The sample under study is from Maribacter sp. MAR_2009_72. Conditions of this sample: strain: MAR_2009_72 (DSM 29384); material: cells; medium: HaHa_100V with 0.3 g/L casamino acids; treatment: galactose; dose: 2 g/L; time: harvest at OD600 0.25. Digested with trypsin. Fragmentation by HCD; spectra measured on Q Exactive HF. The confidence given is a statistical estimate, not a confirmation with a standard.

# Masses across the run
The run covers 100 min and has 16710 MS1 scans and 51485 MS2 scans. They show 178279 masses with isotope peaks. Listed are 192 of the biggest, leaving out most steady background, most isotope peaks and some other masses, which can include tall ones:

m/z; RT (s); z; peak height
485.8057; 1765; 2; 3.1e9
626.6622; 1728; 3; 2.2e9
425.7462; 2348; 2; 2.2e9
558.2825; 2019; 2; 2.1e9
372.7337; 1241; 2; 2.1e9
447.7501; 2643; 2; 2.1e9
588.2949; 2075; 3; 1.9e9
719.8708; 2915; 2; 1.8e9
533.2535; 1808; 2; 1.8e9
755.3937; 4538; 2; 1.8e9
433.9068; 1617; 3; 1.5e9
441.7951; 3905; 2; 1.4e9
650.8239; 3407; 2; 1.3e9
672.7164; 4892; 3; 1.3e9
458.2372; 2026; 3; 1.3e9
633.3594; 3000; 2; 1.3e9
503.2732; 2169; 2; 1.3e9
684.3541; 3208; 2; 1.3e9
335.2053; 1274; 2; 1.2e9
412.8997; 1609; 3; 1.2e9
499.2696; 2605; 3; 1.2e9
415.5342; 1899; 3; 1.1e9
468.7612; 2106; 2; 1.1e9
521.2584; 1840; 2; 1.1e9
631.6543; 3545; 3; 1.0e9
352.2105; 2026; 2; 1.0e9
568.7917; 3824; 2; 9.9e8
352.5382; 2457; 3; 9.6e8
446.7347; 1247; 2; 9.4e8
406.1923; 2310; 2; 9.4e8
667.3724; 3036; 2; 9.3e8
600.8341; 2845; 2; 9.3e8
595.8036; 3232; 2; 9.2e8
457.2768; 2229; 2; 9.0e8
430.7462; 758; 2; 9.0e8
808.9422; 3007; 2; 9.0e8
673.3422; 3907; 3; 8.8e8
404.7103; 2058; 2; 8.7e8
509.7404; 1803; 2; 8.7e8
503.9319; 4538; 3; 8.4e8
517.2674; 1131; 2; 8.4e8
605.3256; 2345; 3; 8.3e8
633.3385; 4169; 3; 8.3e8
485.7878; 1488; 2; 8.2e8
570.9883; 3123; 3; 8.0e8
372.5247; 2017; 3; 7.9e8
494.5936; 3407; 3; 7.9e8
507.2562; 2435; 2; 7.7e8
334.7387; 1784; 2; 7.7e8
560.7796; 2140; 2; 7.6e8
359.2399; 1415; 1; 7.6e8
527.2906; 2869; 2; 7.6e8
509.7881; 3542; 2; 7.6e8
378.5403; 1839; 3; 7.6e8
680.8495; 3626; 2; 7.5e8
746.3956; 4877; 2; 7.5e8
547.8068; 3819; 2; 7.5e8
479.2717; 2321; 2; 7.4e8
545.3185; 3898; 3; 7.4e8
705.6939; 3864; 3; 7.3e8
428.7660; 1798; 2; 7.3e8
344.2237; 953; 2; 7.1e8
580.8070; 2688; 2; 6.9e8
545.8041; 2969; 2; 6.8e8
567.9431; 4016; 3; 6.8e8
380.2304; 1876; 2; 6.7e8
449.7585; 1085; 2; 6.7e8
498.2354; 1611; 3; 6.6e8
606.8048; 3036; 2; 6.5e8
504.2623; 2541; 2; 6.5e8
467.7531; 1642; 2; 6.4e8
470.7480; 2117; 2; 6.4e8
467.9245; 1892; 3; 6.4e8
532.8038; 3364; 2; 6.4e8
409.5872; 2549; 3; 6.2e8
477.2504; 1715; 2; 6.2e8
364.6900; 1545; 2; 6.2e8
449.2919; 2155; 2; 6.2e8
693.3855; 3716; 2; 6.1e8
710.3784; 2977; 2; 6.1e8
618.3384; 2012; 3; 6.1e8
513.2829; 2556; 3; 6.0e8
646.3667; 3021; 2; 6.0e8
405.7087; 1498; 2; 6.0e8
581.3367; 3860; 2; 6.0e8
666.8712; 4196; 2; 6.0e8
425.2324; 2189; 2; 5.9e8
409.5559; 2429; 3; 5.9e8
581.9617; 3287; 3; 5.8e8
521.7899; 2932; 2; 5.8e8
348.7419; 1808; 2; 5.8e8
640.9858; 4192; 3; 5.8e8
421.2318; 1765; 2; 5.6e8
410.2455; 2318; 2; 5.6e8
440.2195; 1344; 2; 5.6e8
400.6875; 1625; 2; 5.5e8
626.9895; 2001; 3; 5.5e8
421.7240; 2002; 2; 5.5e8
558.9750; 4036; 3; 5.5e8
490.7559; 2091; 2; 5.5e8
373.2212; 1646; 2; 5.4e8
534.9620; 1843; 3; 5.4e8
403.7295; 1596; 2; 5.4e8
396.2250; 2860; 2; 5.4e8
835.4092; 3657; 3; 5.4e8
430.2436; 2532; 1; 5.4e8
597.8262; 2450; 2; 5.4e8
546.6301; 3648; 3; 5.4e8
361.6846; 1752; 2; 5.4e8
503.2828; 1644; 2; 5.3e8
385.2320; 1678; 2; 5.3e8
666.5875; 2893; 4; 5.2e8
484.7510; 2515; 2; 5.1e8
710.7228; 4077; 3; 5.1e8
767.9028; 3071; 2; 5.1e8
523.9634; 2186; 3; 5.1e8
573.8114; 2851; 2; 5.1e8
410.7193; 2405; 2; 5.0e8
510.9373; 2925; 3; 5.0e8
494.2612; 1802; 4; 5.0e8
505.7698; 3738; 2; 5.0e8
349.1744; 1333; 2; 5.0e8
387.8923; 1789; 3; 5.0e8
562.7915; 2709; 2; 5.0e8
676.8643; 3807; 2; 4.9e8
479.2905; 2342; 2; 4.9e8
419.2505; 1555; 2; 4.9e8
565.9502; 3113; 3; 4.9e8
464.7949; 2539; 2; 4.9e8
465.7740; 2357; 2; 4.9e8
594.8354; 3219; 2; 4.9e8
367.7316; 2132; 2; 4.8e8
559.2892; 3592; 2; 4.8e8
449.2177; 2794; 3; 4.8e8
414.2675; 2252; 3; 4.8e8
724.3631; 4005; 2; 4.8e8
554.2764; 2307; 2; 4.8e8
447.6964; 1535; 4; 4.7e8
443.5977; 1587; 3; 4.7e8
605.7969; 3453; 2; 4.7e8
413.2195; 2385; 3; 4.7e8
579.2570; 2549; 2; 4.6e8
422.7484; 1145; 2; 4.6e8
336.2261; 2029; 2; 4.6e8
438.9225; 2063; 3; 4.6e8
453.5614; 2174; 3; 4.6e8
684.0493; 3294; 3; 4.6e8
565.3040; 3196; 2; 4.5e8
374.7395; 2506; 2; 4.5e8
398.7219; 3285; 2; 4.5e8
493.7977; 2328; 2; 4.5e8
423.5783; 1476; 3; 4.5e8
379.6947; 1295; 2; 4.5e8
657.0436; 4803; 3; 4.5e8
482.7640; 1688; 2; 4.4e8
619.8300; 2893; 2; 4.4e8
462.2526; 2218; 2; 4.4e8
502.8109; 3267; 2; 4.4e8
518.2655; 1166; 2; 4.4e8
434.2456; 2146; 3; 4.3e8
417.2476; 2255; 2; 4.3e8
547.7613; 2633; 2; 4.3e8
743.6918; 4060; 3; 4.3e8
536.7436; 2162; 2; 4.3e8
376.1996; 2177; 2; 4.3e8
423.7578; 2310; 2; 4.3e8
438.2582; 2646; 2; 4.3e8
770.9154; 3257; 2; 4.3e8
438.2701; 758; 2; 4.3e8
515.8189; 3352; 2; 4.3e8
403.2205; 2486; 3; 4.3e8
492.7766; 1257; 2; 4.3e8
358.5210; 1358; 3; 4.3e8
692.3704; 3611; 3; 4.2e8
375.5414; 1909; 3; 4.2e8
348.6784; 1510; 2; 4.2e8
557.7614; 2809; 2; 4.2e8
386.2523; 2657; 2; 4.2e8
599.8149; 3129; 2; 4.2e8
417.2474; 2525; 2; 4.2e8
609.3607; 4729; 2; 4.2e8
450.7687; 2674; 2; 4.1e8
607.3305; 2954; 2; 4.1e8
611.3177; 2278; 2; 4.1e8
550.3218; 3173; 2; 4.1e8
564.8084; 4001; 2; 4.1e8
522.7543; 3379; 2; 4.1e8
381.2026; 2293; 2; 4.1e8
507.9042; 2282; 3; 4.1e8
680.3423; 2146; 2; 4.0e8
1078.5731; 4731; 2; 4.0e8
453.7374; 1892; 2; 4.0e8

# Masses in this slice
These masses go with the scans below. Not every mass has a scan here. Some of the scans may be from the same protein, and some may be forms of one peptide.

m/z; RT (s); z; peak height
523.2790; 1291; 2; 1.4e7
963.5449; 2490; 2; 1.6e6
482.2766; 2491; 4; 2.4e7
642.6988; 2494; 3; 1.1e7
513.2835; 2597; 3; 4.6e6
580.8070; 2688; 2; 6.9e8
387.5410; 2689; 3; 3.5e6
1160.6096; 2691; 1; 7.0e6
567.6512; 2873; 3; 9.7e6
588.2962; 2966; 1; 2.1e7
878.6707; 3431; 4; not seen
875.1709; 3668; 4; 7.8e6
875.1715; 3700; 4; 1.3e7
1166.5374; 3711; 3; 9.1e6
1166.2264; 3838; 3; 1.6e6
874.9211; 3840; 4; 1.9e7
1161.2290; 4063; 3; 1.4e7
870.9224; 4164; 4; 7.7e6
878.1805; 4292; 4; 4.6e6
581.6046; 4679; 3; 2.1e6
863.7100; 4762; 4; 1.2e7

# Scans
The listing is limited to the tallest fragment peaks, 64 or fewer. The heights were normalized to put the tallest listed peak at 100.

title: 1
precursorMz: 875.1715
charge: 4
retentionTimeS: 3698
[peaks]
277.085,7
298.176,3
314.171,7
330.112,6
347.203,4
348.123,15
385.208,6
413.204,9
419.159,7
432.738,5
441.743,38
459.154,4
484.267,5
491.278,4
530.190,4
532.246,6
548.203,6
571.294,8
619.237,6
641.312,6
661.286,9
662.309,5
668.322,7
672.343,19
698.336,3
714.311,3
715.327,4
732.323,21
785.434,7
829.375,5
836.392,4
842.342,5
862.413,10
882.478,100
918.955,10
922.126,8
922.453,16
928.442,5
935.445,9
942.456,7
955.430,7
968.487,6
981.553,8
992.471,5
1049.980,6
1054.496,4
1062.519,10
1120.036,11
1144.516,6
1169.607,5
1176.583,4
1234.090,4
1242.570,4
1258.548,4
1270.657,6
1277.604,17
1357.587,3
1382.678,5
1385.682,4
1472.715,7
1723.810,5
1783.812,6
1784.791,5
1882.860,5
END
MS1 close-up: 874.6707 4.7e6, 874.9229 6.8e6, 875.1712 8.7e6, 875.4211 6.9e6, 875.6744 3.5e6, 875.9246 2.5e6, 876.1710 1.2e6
Suggested sequence: LAEAM[+15.9949]EAPISDVDGM[+15.9949]VIGGHSDTGMVPLTSHATR
Posterior probability: 90%
Annotated peaks: internal M[+15.9949]E at 277.085 | internal PIS at 298.176 | b3 at 314.171 | internal EAM[+15.9949]-H2O at 330.112 | y3 at 347.203 | internal EAM[+15.9949] at 348.123 | b4 at 385.208 | internal PISD at 413.204 | internal AEAM[+15.9949] at 419.159 | y8-H2O++ at 432.738 | y8++ at 441.743 | y4 at 484.267 | y9++ at 491.278 | b5 at 532.246 | y5 at 571.294 | b6 at 661.286 | b7-CH4SO at 668.322 | y6 at 672.343 | b7-H2O at 714.311 | b7 at 732.323 | y7 at 785.434 | b8 at 829.375 | y17++ at 862.413 | y8 at 882.478 | y18++ at 918.955 | b9 at 942.456 | y19++ at 968.487 | y9 at 981.553 | b11 at 1144.516 | y11 at 1169.607 | y12 at 1270.657 | y13 at 1385.682 | y14 at 1472.715 | y17 at 1723.810

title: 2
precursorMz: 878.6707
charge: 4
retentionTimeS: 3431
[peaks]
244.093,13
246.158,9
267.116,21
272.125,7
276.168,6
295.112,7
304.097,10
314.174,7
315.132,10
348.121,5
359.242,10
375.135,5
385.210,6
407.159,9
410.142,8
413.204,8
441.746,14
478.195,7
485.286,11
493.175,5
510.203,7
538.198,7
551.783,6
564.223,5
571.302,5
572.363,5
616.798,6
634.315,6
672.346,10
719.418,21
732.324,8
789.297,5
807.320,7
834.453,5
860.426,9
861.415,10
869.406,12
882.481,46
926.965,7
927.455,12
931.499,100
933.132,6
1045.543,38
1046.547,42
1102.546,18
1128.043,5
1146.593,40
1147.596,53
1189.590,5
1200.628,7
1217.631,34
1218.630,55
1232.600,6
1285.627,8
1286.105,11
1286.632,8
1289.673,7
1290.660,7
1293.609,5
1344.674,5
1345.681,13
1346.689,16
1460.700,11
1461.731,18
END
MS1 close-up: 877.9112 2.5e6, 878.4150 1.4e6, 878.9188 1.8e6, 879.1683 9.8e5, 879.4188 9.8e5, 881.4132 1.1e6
Suggested sequence: LAEAM[+15.9949]EAPISDIDGMVIGGHSDTGM[+15.9949]VPLTSHATR
Posterior probability: 75%
Alternative assignments: LAEAM[+15.9949]EAPISDIDGM[+15.9949]VIGGHSDTGMVPLTSHATR (10%); LAEAMEAPISDIDGM[+15.9949]VIGGHSDTGM[+15.9949]VPLTSHATR (5%)
Too few site-determining ions to place the modification firmly.
Annotated peaks under the best match: y2 at 276.168 | b3 at 314.174 | b4 at 385.210 | y8++ at 441.746 | y5 at 571.302 | y6 at 672.346 | b7 at 732.324 | y17-H2O++ at 861.415 | y8 at 882.481 | y18++ at 926.965 | y27+++ at 927.455 | y22++ at 1128.043 | y25++ at 1285.627 | y12 at 1286.632

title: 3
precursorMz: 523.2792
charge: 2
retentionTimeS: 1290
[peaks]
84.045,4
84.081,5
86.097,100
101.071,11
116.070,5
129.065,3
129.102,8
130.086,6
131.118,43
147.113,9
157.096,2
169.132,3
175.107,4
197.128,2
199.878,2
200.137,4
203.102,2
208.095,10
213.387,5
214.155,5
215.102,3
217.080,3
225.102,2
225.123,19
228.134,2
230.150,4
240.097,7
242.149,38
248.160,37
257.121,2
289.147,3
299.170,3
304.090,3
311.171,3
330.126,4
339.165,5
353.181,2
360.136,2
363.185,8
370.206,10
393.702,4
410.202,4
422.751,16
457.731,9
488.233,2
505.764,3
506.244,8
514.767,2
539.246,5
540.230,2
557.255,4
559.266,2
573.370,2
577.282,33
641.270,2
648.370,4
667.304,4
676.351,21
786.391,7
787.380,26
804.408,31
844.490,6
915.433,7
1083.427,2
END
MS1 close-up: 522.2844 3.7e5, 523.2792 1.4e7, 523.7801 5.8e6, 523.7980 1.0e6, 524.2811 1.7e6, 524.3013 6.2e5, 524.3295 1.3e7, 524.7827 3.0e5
Suggested sequence: LQQVAE[+14.0157]DTK
Posterior probability: 90%
Annotated peaks: Imm-Q-NH3 at 84.045 | Imm-K-NH3 at 84.081 | Imm-L/I at 86.097 | Imm-Q at 101.071 | y1-H2O at 129.102 | y1-NH3 at 130.086 | y1 at 147.113 | internal QV-CO at 200.137 | a2 at 214.155 | internal AE[+14.0157] at 215.102 | internal DT at 217.080 | b2-NH3 at 225.123 | internal QV at 228.134 | y2-H2O at 230.150 | b2 at 242.149 | y2 at 248.160 | internal QQ at 257.121 | y5++ at 289.147 | internal QVA at 299.170 | internal AE[+14.0157]D at 330.126 | b3-NH3 at 353.181 | y3 at 363.185 | b3 at 370.206 | y7-H2O++ at 393.702 | y8-H2O++ at 457.731 | y4-H2O at 488.233 | y4 at 506.244 | precursor-NH3++ at 514.767 | y5-H2O at 559.266 | y5 at 577.282 | y6 at 676.351 | y7-H2O at 786.391 | y7-NH3 at 787.380 | y7 at 804.408 | y8-NH3 at 915.433

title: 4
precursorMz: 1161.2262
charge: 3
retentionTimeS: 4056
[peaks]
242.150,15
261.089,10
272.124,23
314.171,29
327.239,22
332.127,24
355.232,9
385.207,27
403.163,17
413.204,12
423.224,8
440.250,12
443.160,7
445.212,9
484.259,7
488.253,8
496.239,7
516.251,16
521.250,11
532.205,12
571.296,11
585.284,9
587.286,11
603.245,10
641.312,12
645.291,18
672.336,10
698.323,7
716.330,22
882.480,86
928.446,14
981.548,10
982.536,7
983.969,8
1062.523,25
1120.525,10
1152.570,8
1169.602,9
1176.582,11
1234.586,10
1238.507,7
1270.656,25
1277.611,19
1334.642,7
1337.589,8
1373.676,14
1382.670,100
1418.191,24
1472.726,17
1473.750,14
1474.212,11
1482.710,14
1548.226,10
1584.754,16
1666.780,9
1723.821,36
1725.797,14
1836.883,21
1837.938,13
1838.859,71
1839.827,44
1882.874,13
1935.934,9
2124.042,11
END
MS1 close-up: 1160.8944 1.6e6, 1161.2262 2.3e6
Against scan 1, the neutral mass is about 16.00 Da lighter. Recurring here: scan 1's y5, y6, y8, y9, y11, y12, y14 and y17. Shifted by that mass: scan 1's b5 to 516.251, b6 to 645.291, b7 to 716.330.
Suggested sequence: LAEAMEAPISDVDGM[+15.9949]VIGGHSDTGMVPLTSHATR
Posterior probability: 85%
Alternative assignments: LAEAMEAP[+15.9949]ISDVDGMVIGGHSDTGMVPLTSHATR (5%)
Too few site-determining ions to place the modification firmly.
Annotated peaks under the best match: internal AEA at 272.124 | b3 at 314.171 | internal EAM at 332.127 | b4 at 385.207 | internal AEAM at 403.163 | internal PISD at 413.204 | y4 at 484.259 | a5 at 488.253 | b5 at 516.251 | y5 at 571.296 | b6 at 645.291 | y6 at 672.336 | b7-H2O at 698.323 | b7 at 716.330 | y8 at 882.480 | y9 at 981.548 | y11-NH3 at 1152.570 | y11 at 1169.602 | y12 at 1270.656 | y14 at 1472.726 | y31++ at 1584.754 | y16 at 1666.780 | y17 at 1723.821 | y18 at 1836.883 | y19 at 1935.934

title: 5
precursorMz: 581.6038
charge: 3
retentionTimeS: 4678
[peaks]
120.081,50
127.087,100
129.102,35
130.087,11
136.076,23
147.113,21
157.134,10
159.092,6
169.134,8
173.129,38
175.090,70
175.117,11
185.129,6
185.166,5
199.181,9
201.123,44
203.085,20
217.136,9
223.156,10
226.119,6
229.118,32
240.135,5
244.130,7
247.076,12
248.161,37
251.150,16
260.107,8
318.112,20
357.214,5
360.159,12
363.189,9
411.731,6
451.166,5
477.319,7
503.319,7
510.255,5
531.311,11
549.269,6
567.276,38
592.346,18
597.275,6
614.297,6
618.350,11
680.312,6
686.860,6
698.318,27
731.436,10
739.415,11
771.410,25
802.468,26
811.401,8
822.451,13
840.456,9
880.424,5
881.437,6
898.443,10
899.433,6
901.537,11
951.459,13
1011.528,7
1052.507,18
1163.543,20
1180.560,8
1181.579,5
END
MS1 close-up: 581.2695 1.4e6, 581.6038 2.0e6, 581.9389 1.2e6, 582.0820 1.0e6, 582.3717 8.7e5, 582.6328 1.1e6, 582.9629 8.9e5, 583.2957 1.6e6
Suggested sequence: AMDLMQTASLNGFDTK
Posterior probability: 90%
Annotated peaks: Imm-F at 120.081 | y1-H2O at 129.102 | y1-NH3 at 130.087 | y1 at 147.113 | a2 at 175.090 | b2 at 203.085 | y2 at 248.161 | b3 at 318.112 | internal MDL at 360.159 | y3 at 363.189 | y4 at 510.255 | y5-H2O at 549.269 | y5 at 567.276 | y8 at 881.437 | y11 at 1181.579
Further peaks fit a co-eluting peptide: HLLIDFTVALDKLDK (3+), giving b2 at 251.150 | b4 at 477.319 | y4 at 503.319 | b5 at 592.346 | y5 at 618.350 | b6 at 739.415 | y7 at 802.468 | b7 at 840.456 | y8 at 901.537

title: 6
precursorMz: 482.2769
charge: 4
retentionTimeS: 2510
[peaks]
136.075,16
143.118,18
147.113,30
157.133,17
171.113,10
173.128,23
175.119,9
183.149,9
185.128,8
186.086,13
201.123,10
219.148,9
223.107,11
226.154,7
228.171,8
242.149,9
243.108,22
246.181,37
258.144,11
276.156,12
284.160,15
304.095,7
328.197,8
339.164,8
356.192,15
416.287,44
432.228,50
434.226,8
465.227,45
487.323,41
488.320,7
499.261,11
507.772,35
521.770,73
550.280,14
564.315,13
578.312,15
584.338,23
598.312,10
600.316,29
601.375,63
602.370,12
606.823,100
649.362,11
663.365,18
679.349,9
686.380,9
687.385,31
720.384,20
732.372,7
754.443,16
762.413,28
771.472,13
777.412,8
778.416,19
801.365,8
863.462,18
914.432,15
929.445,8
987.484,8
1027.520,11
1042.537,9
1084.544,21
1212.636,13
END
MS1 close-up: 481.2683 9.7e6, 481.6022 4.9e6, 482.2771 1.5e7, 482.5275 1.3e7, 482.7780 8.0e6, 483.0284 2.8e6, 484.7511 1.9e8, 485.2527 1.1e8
Suggested sequence: KPGMTREELIGINAGIVK
Posterior probability: 99%
Annotated peaks: internal IG-CO at 143.118 | y1 at 147.113 | internal IG at 171.113 | internal NA at 186.086 | b2 at 226.154 | y2-H2O at 228.171 | internal AGI at 242.149 | internal NAG at 243.108 | y2 at 246.181 | internal GINA at 356.192 | y4 at 416.287 | b8++ at 465.227 | y5 at 487.323 | b9++ at 521.770 | b10++ at 578.312 | y6-NH3 at 584.338 | b11-NH3++ at 598.312 | b11++ at 606.823 | b12++ at 663.365 | b13++ at 720.384 | y8-NH3 at 754.443 | y8 at 771.472 | b8 at 929.445 | b9 at 1042.537 | b11 at 1212.636

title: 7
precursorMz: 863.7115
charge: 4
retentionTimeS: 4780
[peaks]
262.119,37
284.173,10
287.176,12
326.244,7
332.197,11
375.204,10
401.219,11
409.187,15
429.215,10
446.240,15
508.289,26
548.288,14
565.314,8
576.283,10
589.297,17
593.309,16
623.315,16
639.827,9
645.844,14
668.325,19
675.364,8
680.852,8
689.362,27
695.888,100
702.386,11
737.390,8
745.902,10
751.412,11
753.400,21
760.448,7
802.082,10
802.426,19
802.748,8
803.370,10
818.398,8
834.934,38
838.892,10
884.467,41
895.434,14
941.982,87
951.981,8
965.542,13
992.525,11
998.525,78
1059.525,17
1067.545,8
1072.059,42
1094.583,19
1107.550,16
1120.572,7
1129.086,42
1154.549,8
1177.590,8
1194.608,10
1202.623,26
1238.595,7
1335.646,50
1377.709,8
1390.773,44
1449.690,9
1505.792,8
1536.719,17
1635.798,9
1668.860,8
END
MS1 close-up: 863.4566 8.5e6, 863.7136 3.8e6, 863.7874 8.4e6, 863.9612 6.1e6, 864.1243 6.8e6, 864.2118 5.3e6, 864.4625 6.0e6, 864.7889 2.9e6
Suggested sequence: TVSSNLLQHSPNVIIIVVSNPMDTMTYLVHK isolated at M+1
Posterior probability: 90%
Annotated peaks: y2 at 284.173 | internal VII at 326.244 | y7++ at 446.240 | b12++ at 639.827 | y11++ at 668.325 | b13-NH3++ at 680.852 | b13++ at 689.362 | b14-NH3++ at 737.390 | b14++ at 745.902 | y14++ at 818.398 | y8 at 992.525 | b10 at 1067.545 | y9 at 1107.550 | y10 at 1238.595 | y11 at 1335.646 | b13 at 1377.709 | y12 at 1449.690 | y13 at 1536.719 | y14 at 1635.798

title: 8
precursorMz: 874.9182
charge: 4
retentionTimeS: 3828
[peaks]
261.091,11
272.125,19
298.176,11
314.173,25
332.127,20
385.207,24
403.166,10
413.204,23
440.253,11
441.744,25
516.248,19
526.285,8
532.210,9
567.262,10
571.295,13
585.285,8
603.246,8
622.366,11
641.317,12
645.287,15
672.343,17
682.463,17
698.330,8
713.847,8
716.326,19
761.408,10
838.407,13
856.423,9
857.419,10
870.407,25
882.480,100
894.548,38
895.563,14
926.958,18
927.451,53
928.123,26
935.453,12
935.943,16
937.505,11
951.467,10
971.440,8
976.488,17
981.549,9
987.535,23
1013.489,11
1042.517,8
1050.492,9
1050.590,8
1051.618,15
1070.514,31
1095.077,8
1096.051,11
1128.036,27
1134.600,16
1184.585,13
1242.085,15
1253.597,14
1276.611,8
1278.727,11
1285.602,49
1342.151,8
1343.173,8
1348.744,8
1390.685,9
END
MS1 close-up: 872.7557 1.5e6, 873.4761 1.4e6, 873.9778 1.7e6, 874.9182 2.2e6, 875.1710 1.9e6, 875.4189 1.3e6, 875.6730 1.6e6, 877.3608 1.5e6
Suggested sequence: LAEAMEAPISDIDGMVIGGHSDTGM[+15.9949]VPLTSHATR isolated at M+1
Posterior probability: 90%
Annotated peaks: internal ME at 261.091 | internal AEA at 272.125 | internal PIS at 298.176 | b3 at 314.173 | internal EAM at 332.127 | b4 at 385.207 | internal AEAM at 403.166 | internal PISD at 413.204 | y8++ at 441.744 | b5 at 516.248 | internal PISDI at 526.285 | y5 at 571.295 | internal PISDID at 641.317 | b6 at 645.287 | y6 at 672.343 | b7-H2O at 698.330 | b7 at 716.326 | y17-CH4SO++ at 838.407 | y25+++ at 857.419 | y17++ at 870.407 | y8 at 882.480 | y18++ at 926.958 | y27+++ at 927.451 | y19++ at 976.488 | y9 at 981.549 | b10 at 1013.489 | b31+++ at 1050.492 | y21++ at 1070.514 | y22++ at 1128.036 | y23++ at 1184.585 | y24++ at 1242.085 | y25-CH4SO++ at 1253.597 | y25-H2O++ at 1276.611 | y25++ at 1285.602 | y26++ at 1342.151 | y27++ at 1390.685

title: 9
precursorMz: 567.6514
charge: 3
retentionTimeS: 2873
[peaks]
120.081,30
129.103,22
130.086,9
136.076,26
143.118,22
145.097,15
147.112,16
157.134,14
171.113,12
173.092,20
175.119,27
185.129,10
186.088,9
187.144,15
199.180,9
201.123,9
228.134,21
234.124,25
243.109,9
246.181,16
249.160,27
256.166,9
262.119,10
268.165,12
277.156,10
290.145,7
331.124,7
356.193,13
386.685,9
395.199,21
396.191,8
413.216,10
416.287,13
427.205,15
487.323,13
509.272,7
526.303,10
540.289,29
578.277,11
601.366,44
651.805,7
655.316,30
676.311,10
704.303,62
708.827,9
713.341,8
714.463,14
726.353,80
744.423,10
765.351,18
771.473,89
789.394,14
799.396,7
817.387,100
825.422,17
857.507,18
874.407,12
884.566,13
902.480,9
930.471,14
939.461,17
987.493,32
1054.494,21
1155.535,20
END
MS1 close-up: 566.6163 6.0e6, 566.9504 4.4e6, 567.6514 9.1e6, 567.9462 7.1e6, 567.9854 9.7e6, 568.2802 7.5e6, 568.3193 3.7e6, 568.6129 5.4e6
Compared with scan 6, this peptide measures about 225.15 Da lighter. The peaks in common include that scan's y1, y2, y4, y5 and y8. Moved by the same mass: that scan's b8 to 704.303 (b6 here), b9 to 817.387 (b7 here), b11 to 987.493 (b9 here).
Suggested sequence: GMTREELIGINAGIVK
Posterior probability: 99%
Annotated peaks: y1-H2O at 129.103 | y1-NH3 at 130.086 | y1 at 147.112 | internal NAG at 243.109 | y2 at 246.181 | a3 at 262.119 | internal GINA at 356.193 | y4 at 416.287 | y5 at 487.323 | y6 at 601.366 | a6 at 676.311 | b6 at 704.303 | y8 at 771.473 | a7 at 789.394 | b7 at 817.387 | a8 at 902.480 | b8 at 930.471 | b9 at 987.493

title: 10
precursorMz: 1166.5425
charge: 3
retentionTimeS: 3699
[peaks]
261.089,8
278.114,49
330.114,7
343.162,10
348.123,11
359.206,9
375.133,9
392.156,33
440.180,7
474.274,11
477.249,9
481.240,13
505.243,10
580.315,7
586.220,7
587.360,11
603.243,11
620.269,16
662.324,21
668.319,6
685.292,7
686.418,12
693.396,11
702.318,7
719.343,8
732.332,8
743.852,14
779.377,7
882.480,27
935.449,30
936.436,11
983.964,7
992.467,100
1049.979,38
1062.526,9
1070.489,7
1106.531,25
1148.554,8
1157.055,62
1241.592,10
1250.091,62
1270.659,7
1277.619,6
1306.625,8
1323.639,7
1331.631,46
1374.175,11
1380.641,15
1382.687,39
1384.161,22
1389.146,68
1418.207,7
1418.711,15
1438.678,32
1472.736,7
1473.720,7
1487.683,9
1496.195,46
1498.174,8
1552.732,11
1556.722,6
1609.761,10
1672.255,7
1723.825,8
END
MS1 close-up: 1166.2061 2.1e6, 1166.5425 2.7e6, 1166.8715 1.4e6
The same neutral mass as scan 1, at another charge and at about the same time. Recurring here: that scan's b7, y8, y12, y14 and y17.
Suggested sequence: LAEAM[+15.9949]EAPISDVDGM[+15.9949]VIGGHSDTGMVPLTSHATR
Posterior probability: 60%
Annotated peaks: b7 at 732.332 | y8 at 882.480 | y12 at 1270.659 | y14 at 1472.736 | y15 at 1609.761 | y17 at 1723.825

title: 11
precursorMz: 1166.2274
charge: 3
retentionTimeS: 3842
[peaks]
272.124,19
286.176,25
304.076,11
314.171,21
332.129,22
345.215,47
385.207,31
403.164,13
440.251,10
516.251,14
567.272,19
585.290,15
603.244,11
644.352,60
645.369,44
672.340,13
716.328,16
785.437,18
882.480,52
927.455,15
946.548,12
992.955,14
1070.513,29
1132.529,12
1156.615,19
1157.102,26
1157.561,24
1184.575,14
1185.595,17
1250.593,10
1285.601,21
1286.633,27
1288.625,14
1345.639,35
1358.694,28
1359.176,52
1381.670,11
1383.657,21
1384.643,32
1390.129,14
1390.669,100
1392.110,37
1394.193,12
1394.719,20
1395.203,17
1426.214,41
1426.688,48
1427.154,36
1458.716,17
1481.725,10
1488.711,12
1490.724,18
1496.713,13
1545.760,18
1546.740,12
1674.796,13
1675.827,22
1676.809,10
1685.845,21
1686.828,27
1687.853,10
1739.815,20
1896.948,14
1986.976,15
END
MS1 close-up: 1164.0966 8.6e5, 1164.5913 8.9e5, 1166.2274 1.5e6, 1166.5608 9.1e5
Suggested sequence: LAEAMEAPISDIDGMVIGGHSDTGM[+15.9949]VPLTSHATR isolated at M+1
Posterior probability: 90%
Annotated peaks: internal AEA at 272.124 | a3 at 286.176 | b3 at 314.171 | internal EAM at 332.129 | b4 at 385.207 | internal AEAM at 403.164 | b5 at 516.251 | y6 at 672.340 | b7 at 716.328 | y7 at 785.437 | y8 at 882.480 | y21++ at 1070.513 | y23++ at 1184.575 | y11 at 1185.595 | y25++ at 1285.601 | y12 at 1286.633 | y27-H2O++ at 1381.670 | y13-H2O at 1383.657 | y13-NH3 at 1384.643 | y27++ at 1390.669 | y29-CH4SO++ at 1458.716 | y29-H2O++ at 1481.725 | y14 at 1488.711 | y29++ at 1490.724 | y17 at 1739.815

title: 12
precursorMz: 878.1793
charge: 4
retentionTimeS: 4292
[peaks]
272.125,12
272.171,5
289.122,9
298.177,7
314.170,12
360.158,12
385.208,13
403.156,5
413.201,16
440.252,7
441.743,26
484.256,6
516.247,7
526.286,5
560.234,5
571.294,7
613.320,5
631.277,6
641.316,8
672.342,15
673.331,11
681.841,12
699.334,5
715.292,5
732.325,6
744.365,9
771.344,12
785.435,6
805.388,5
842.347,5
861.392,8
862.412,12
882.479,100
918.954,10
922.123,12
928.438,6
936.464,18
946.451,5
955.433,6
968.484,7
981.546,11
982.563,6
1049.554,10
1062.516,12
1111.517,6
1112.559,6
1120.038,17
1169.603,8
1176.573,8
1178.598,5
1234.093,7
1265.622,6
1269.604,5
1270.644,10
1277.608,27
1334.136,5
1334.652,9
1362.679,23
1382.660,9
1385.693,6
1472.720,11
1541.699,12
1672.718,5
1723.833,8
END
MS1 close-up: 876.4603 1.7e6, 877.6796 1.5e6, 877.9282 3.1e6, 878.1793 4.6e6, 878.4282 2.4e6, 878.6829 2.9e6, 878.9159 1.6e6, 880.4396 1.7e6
Suggested sequence: none found

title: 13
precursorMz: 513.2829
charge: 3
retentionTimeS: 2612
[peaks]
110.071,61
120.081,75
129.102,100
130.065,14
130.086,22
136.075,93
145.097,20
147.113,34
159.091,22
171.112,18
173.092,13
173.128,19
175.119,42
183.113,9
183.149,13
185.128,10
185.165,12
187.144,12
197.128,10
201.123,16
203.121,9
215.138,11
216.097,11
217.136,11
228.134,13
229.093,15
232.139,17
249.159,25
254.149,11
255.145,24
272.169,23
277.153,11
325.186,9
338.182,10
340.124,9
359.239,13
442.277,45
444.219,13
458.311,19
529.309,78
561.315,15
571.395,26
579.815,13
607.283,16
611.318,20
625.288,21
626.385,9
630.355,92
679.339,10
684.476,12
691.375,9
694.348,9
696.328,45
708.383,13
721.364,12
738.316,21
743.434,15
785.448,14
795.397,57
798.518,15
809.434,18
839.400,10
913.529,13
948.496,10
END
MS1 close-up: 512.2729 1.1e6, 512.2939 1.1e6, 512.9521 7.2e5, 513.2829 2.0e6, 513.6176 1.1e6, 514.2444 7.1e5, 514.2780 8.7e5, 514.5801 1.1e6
Suggested sequence: TADSHIAVITSGIPR
Posterior probability: 99%
Annotated peaks: Imm-H at 110.071 | a2 at 145.097 | b2 at 173.092 | y1 at 175.119 | y2-NH3 at 255.145 | y2 at 272.169 | internal SHI at 338.182 | internal DSH at 340.124 | y4 at 442.277 | y5 at 529.309 | b6-H2O at 607.283 | b6 at 625.288 | y6 at 630.355 | b7 at 696.328 | y7 at 743.434 | b8 at 795.397 | y9 at 913.529

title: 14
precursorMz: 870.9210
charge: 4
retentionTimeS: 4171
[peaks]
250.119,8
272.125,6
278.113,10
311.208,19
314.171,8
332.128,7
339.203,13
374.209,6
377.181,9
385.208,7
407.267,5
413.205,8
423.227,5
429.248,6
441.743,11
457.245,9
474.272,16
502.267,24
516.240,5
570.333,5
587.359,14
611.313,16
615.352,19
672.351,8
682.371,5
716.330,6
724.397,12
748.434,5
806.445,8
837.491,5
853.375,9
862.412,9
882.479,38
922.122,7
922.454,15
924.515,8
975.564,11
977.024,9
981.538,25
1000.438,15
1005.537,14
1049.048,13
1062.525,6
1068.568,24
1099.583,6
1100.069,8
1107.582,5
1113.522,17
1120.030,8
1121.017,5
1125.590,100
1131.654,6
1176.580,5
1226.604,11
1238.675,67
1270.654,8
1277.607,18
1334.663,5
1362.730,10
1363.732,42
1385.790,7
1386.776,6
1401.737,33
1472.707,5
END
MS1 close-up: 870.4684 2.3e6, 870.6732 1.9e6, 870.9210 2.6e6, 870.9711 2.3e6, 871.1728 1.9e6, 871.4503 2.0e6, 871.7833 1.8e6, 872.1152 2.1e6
Suggested sequence: LAEAMEAPISDIDGMVIGGHSDTGMVPLTSHATR isolated at M+1
Posterior probability: 90%
Annotated peaks: internal AEA at 272.125 | b3 at 314.171 | internal EAM at 332.128 | b4 at 385.208 | internal PISD at 413.205 | y8++ at 441.743 | b5 at 516.240 | y6 at 672.351 | b7 at 716.330 | y17++ at 862.412 | y8 at 882.479 | y27+++ at 922.122 | y27+++ 13C at 922.454 | y9 at 981.538 | y21++ at 1062.525 | y22++ at 1120.030 | y23++ at 1176.580 | y12 at 1270.654 | y25++ at 1277.607 | y14 at 1472.707

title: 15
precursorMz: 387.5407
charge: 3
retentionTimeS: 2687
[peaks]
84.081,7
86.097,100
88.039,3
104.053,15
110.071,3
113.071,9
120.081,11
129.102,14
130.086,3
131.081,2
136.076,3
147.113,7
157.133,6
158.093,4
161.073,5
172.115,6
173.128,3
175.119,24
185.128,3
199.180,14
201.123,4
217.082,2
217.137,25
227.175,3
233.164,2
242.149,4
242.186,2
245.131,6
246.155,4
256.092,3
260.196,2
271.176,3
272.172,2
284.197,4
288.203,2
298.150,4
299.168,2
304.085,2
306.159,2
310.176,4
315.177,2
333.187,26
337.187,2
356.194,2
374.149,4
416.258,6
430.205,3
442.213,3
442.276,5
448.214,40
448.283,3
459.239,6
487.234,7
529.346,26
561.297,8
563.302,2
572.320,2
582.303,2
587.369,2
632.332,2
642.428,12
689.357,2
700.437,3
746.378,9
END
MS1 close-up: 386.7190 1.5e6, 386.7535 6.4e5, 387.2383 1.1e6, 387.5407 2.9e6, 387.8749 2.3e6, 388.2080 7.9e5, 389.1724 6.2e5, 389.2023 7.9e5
Suggested sequence: IIGMGGALDSAR
Posterior probability: 99%
Annotated peaks: Imm-L/I at 86.097 | Imm-D at 88.039 | Imm-M at 104.053 | internal AL-CO at 157.133 | y1-NH3 at 158.093 | y1 at 175.119 | internal AL at 185.128 | a2 at 199.180 | b2 at 227.175 | internal GAL at 242.149 | y2 at 246.155 | b3 at 284.197 | internal GGAL at 299.168 | y3-H2O at 315.177 | y3 at 333.187 | y4-H2O at 430.205 | y4 at 448.214 | y5 at 561.297 | b7-H2O at 582.303 | y6 at 632.332 | y7 at 689.357 | y8 at 746.378

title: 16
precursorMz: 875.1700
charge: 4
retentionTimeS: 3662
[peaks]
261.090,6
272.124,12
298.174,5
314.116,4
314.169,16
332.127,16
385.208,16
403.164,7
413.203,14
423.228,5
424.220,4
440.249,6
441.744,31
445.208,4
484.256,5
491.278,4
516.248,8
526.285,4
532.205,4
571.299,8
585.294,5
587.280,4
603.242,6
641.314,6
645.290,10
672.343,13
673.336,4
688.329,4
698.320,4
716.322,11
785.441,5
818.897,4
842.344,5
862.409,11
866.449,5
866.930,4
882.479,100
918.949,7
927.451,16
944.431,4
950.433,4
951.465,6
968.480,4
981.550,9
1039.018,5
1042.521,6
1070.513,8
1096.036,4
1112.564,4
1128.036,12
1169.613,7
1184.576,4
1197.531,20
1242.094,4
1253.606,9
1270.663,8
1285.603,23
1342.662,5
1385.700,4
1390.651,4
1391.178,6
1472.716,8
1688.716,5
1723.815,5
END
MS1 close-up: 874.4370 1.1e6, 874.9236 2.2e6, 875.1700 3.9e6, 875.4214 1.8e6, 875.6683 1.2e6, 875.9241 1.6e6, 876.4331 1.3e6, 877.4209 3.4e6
The same precursor as scan 1. A modification may sit on another residue here, which would move the fragments between the two sites. Shared peaks include that scan's y11, y12, y13, y14, y17, y17++, y18++ and y19++.
Suggested sequence: LAEAMEAP[+15.9949]ISDVDGM[+15.9949]VIGGHSDTGMVPLTSHATR
Posterior probability: 85%
Alternative assignments: LAEAM[+15.9949]EAPISDVDGM[+15.9949]VIGGHSDTGMVPLTSHATR (5%)
Too few site-determining ions to place the modification firmly.
Annotated peaks under the best match: internal ME at 261.090 | internal AEA at 272.124 | internal AP[+15.9949]I at 298.174 | internal EAM-H2O at 314.116 | b3 at 314.169 | internal EAM at 332.127 | b4 at 385.208 | internal AEAM at 403.164 | y12+++ at 424.220 | y8++ at 441.744 | y4 at 484.256 | y9++ at 491.278 | b5 at 516.248 | y5 at 571.299 | b6 at 645.290 | y6 at 672.343 | a7 at 688.329 | b7-H2O at 698.320 | b7 at 716.322 | y7 at 785.441 | y17++ at 862.409 | y8 at 882.479 | y18++ at 918.949 | y19++ at 968.480 | y9 at 981.550 | y21++ at 1070.513 | y22-CH4SO++ at 1096.036 | y22++ at 1128.036 | y11 at 1169.613 | y12-NH3 at 1253.606 | y12 at 1270.663 | y13 at 1385.700 | y14 at 1472.716 | y17 at 1723.815

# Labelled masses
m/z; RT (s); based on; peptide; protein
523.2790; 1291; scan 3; LQQVAE[+14.0157]DTK; mdh
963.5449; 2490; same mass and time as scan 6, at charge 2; KPGMTREELIGINAGIVK; mdh
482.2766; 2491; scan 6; KPGMTREELIGINAGIVK; mdh
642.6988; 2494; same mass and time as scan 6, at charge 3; KPGMTREELIGINAGIVK; mdh
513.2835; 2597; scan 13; TADSHIAVITSGIPR; a variant or close relative of mdh
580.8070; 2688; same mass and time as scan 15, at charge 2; IIGMGGALDSAR; mdh
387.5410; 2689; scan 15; IIGMGGALDSAR; mdh
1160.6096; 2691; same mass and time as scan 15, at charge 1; IIGMGGALDSAR; mdh
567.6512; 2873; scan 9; GMTREELIGINAGIVK; mdh
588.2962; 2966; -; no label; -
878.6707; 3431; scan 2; LAEAM[+15.9949]EAPISDIDGMVIGGHSDTGM[+15.9949]VPLTSHATR (site uncertain); a variant or close relative of mdh
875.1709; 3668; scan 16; LAEAMEAP[+15.9949]ISDVDGM[+15.9949]VIGGHSDTGMVPLTSHATR (site uncertain); mdh
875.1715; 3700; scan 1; LAEAM[+15.9949]EAPISDVDGM[+15.9949]VIGGHSDTGMVPLTSHATR; mdh
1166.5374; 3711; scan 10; LAEAM[+15.9949]EAPISDVDGM[+15.9949]VIGGHSDTGMVPLTSHATR (uncertain); mdh, if the peptide is right
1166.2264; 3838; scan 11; LAEAMEAPISDIDGMVIGGHSDTGM[+15.9949]VPLTSHATR isolated at M+1; a variant or close relative of mdh
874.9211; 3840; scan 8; LAEAMEAPISDIDGMVIGGHSDTGM[+15.9949]VPLTSHATR isolated at M+1; a variant or close relative of mdh
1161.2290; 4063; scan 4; LAEAMEAPISDVDGM[+15.9949]VIGGHSDTGMVPLTSHATR (site uncertain); mdh
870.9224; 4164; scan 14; LAEAMEAPISDIDGMVIGGHSDTGMVPLTSHATR isolated at M+1; a variant or close relative of mdh
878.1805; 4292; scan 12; no label; -
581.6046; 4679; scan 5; AMDLMQTASLNGFDTK; mdh
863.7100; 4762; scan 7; TVSSNLLQHSPNVIIIVVSNPMDTMTYLVHK isolated at M+1; -

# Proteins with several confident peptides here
- Scans 1, 2, 3, 4, 5, 6, 8, 9, 11, 13, 14, 15 and 16: 8 peptides of Malate dehydrogenase (mdh, A0A223V1H0, Maribacter cobaltidurans) or of its close relatives. Scan 10 may belong here too.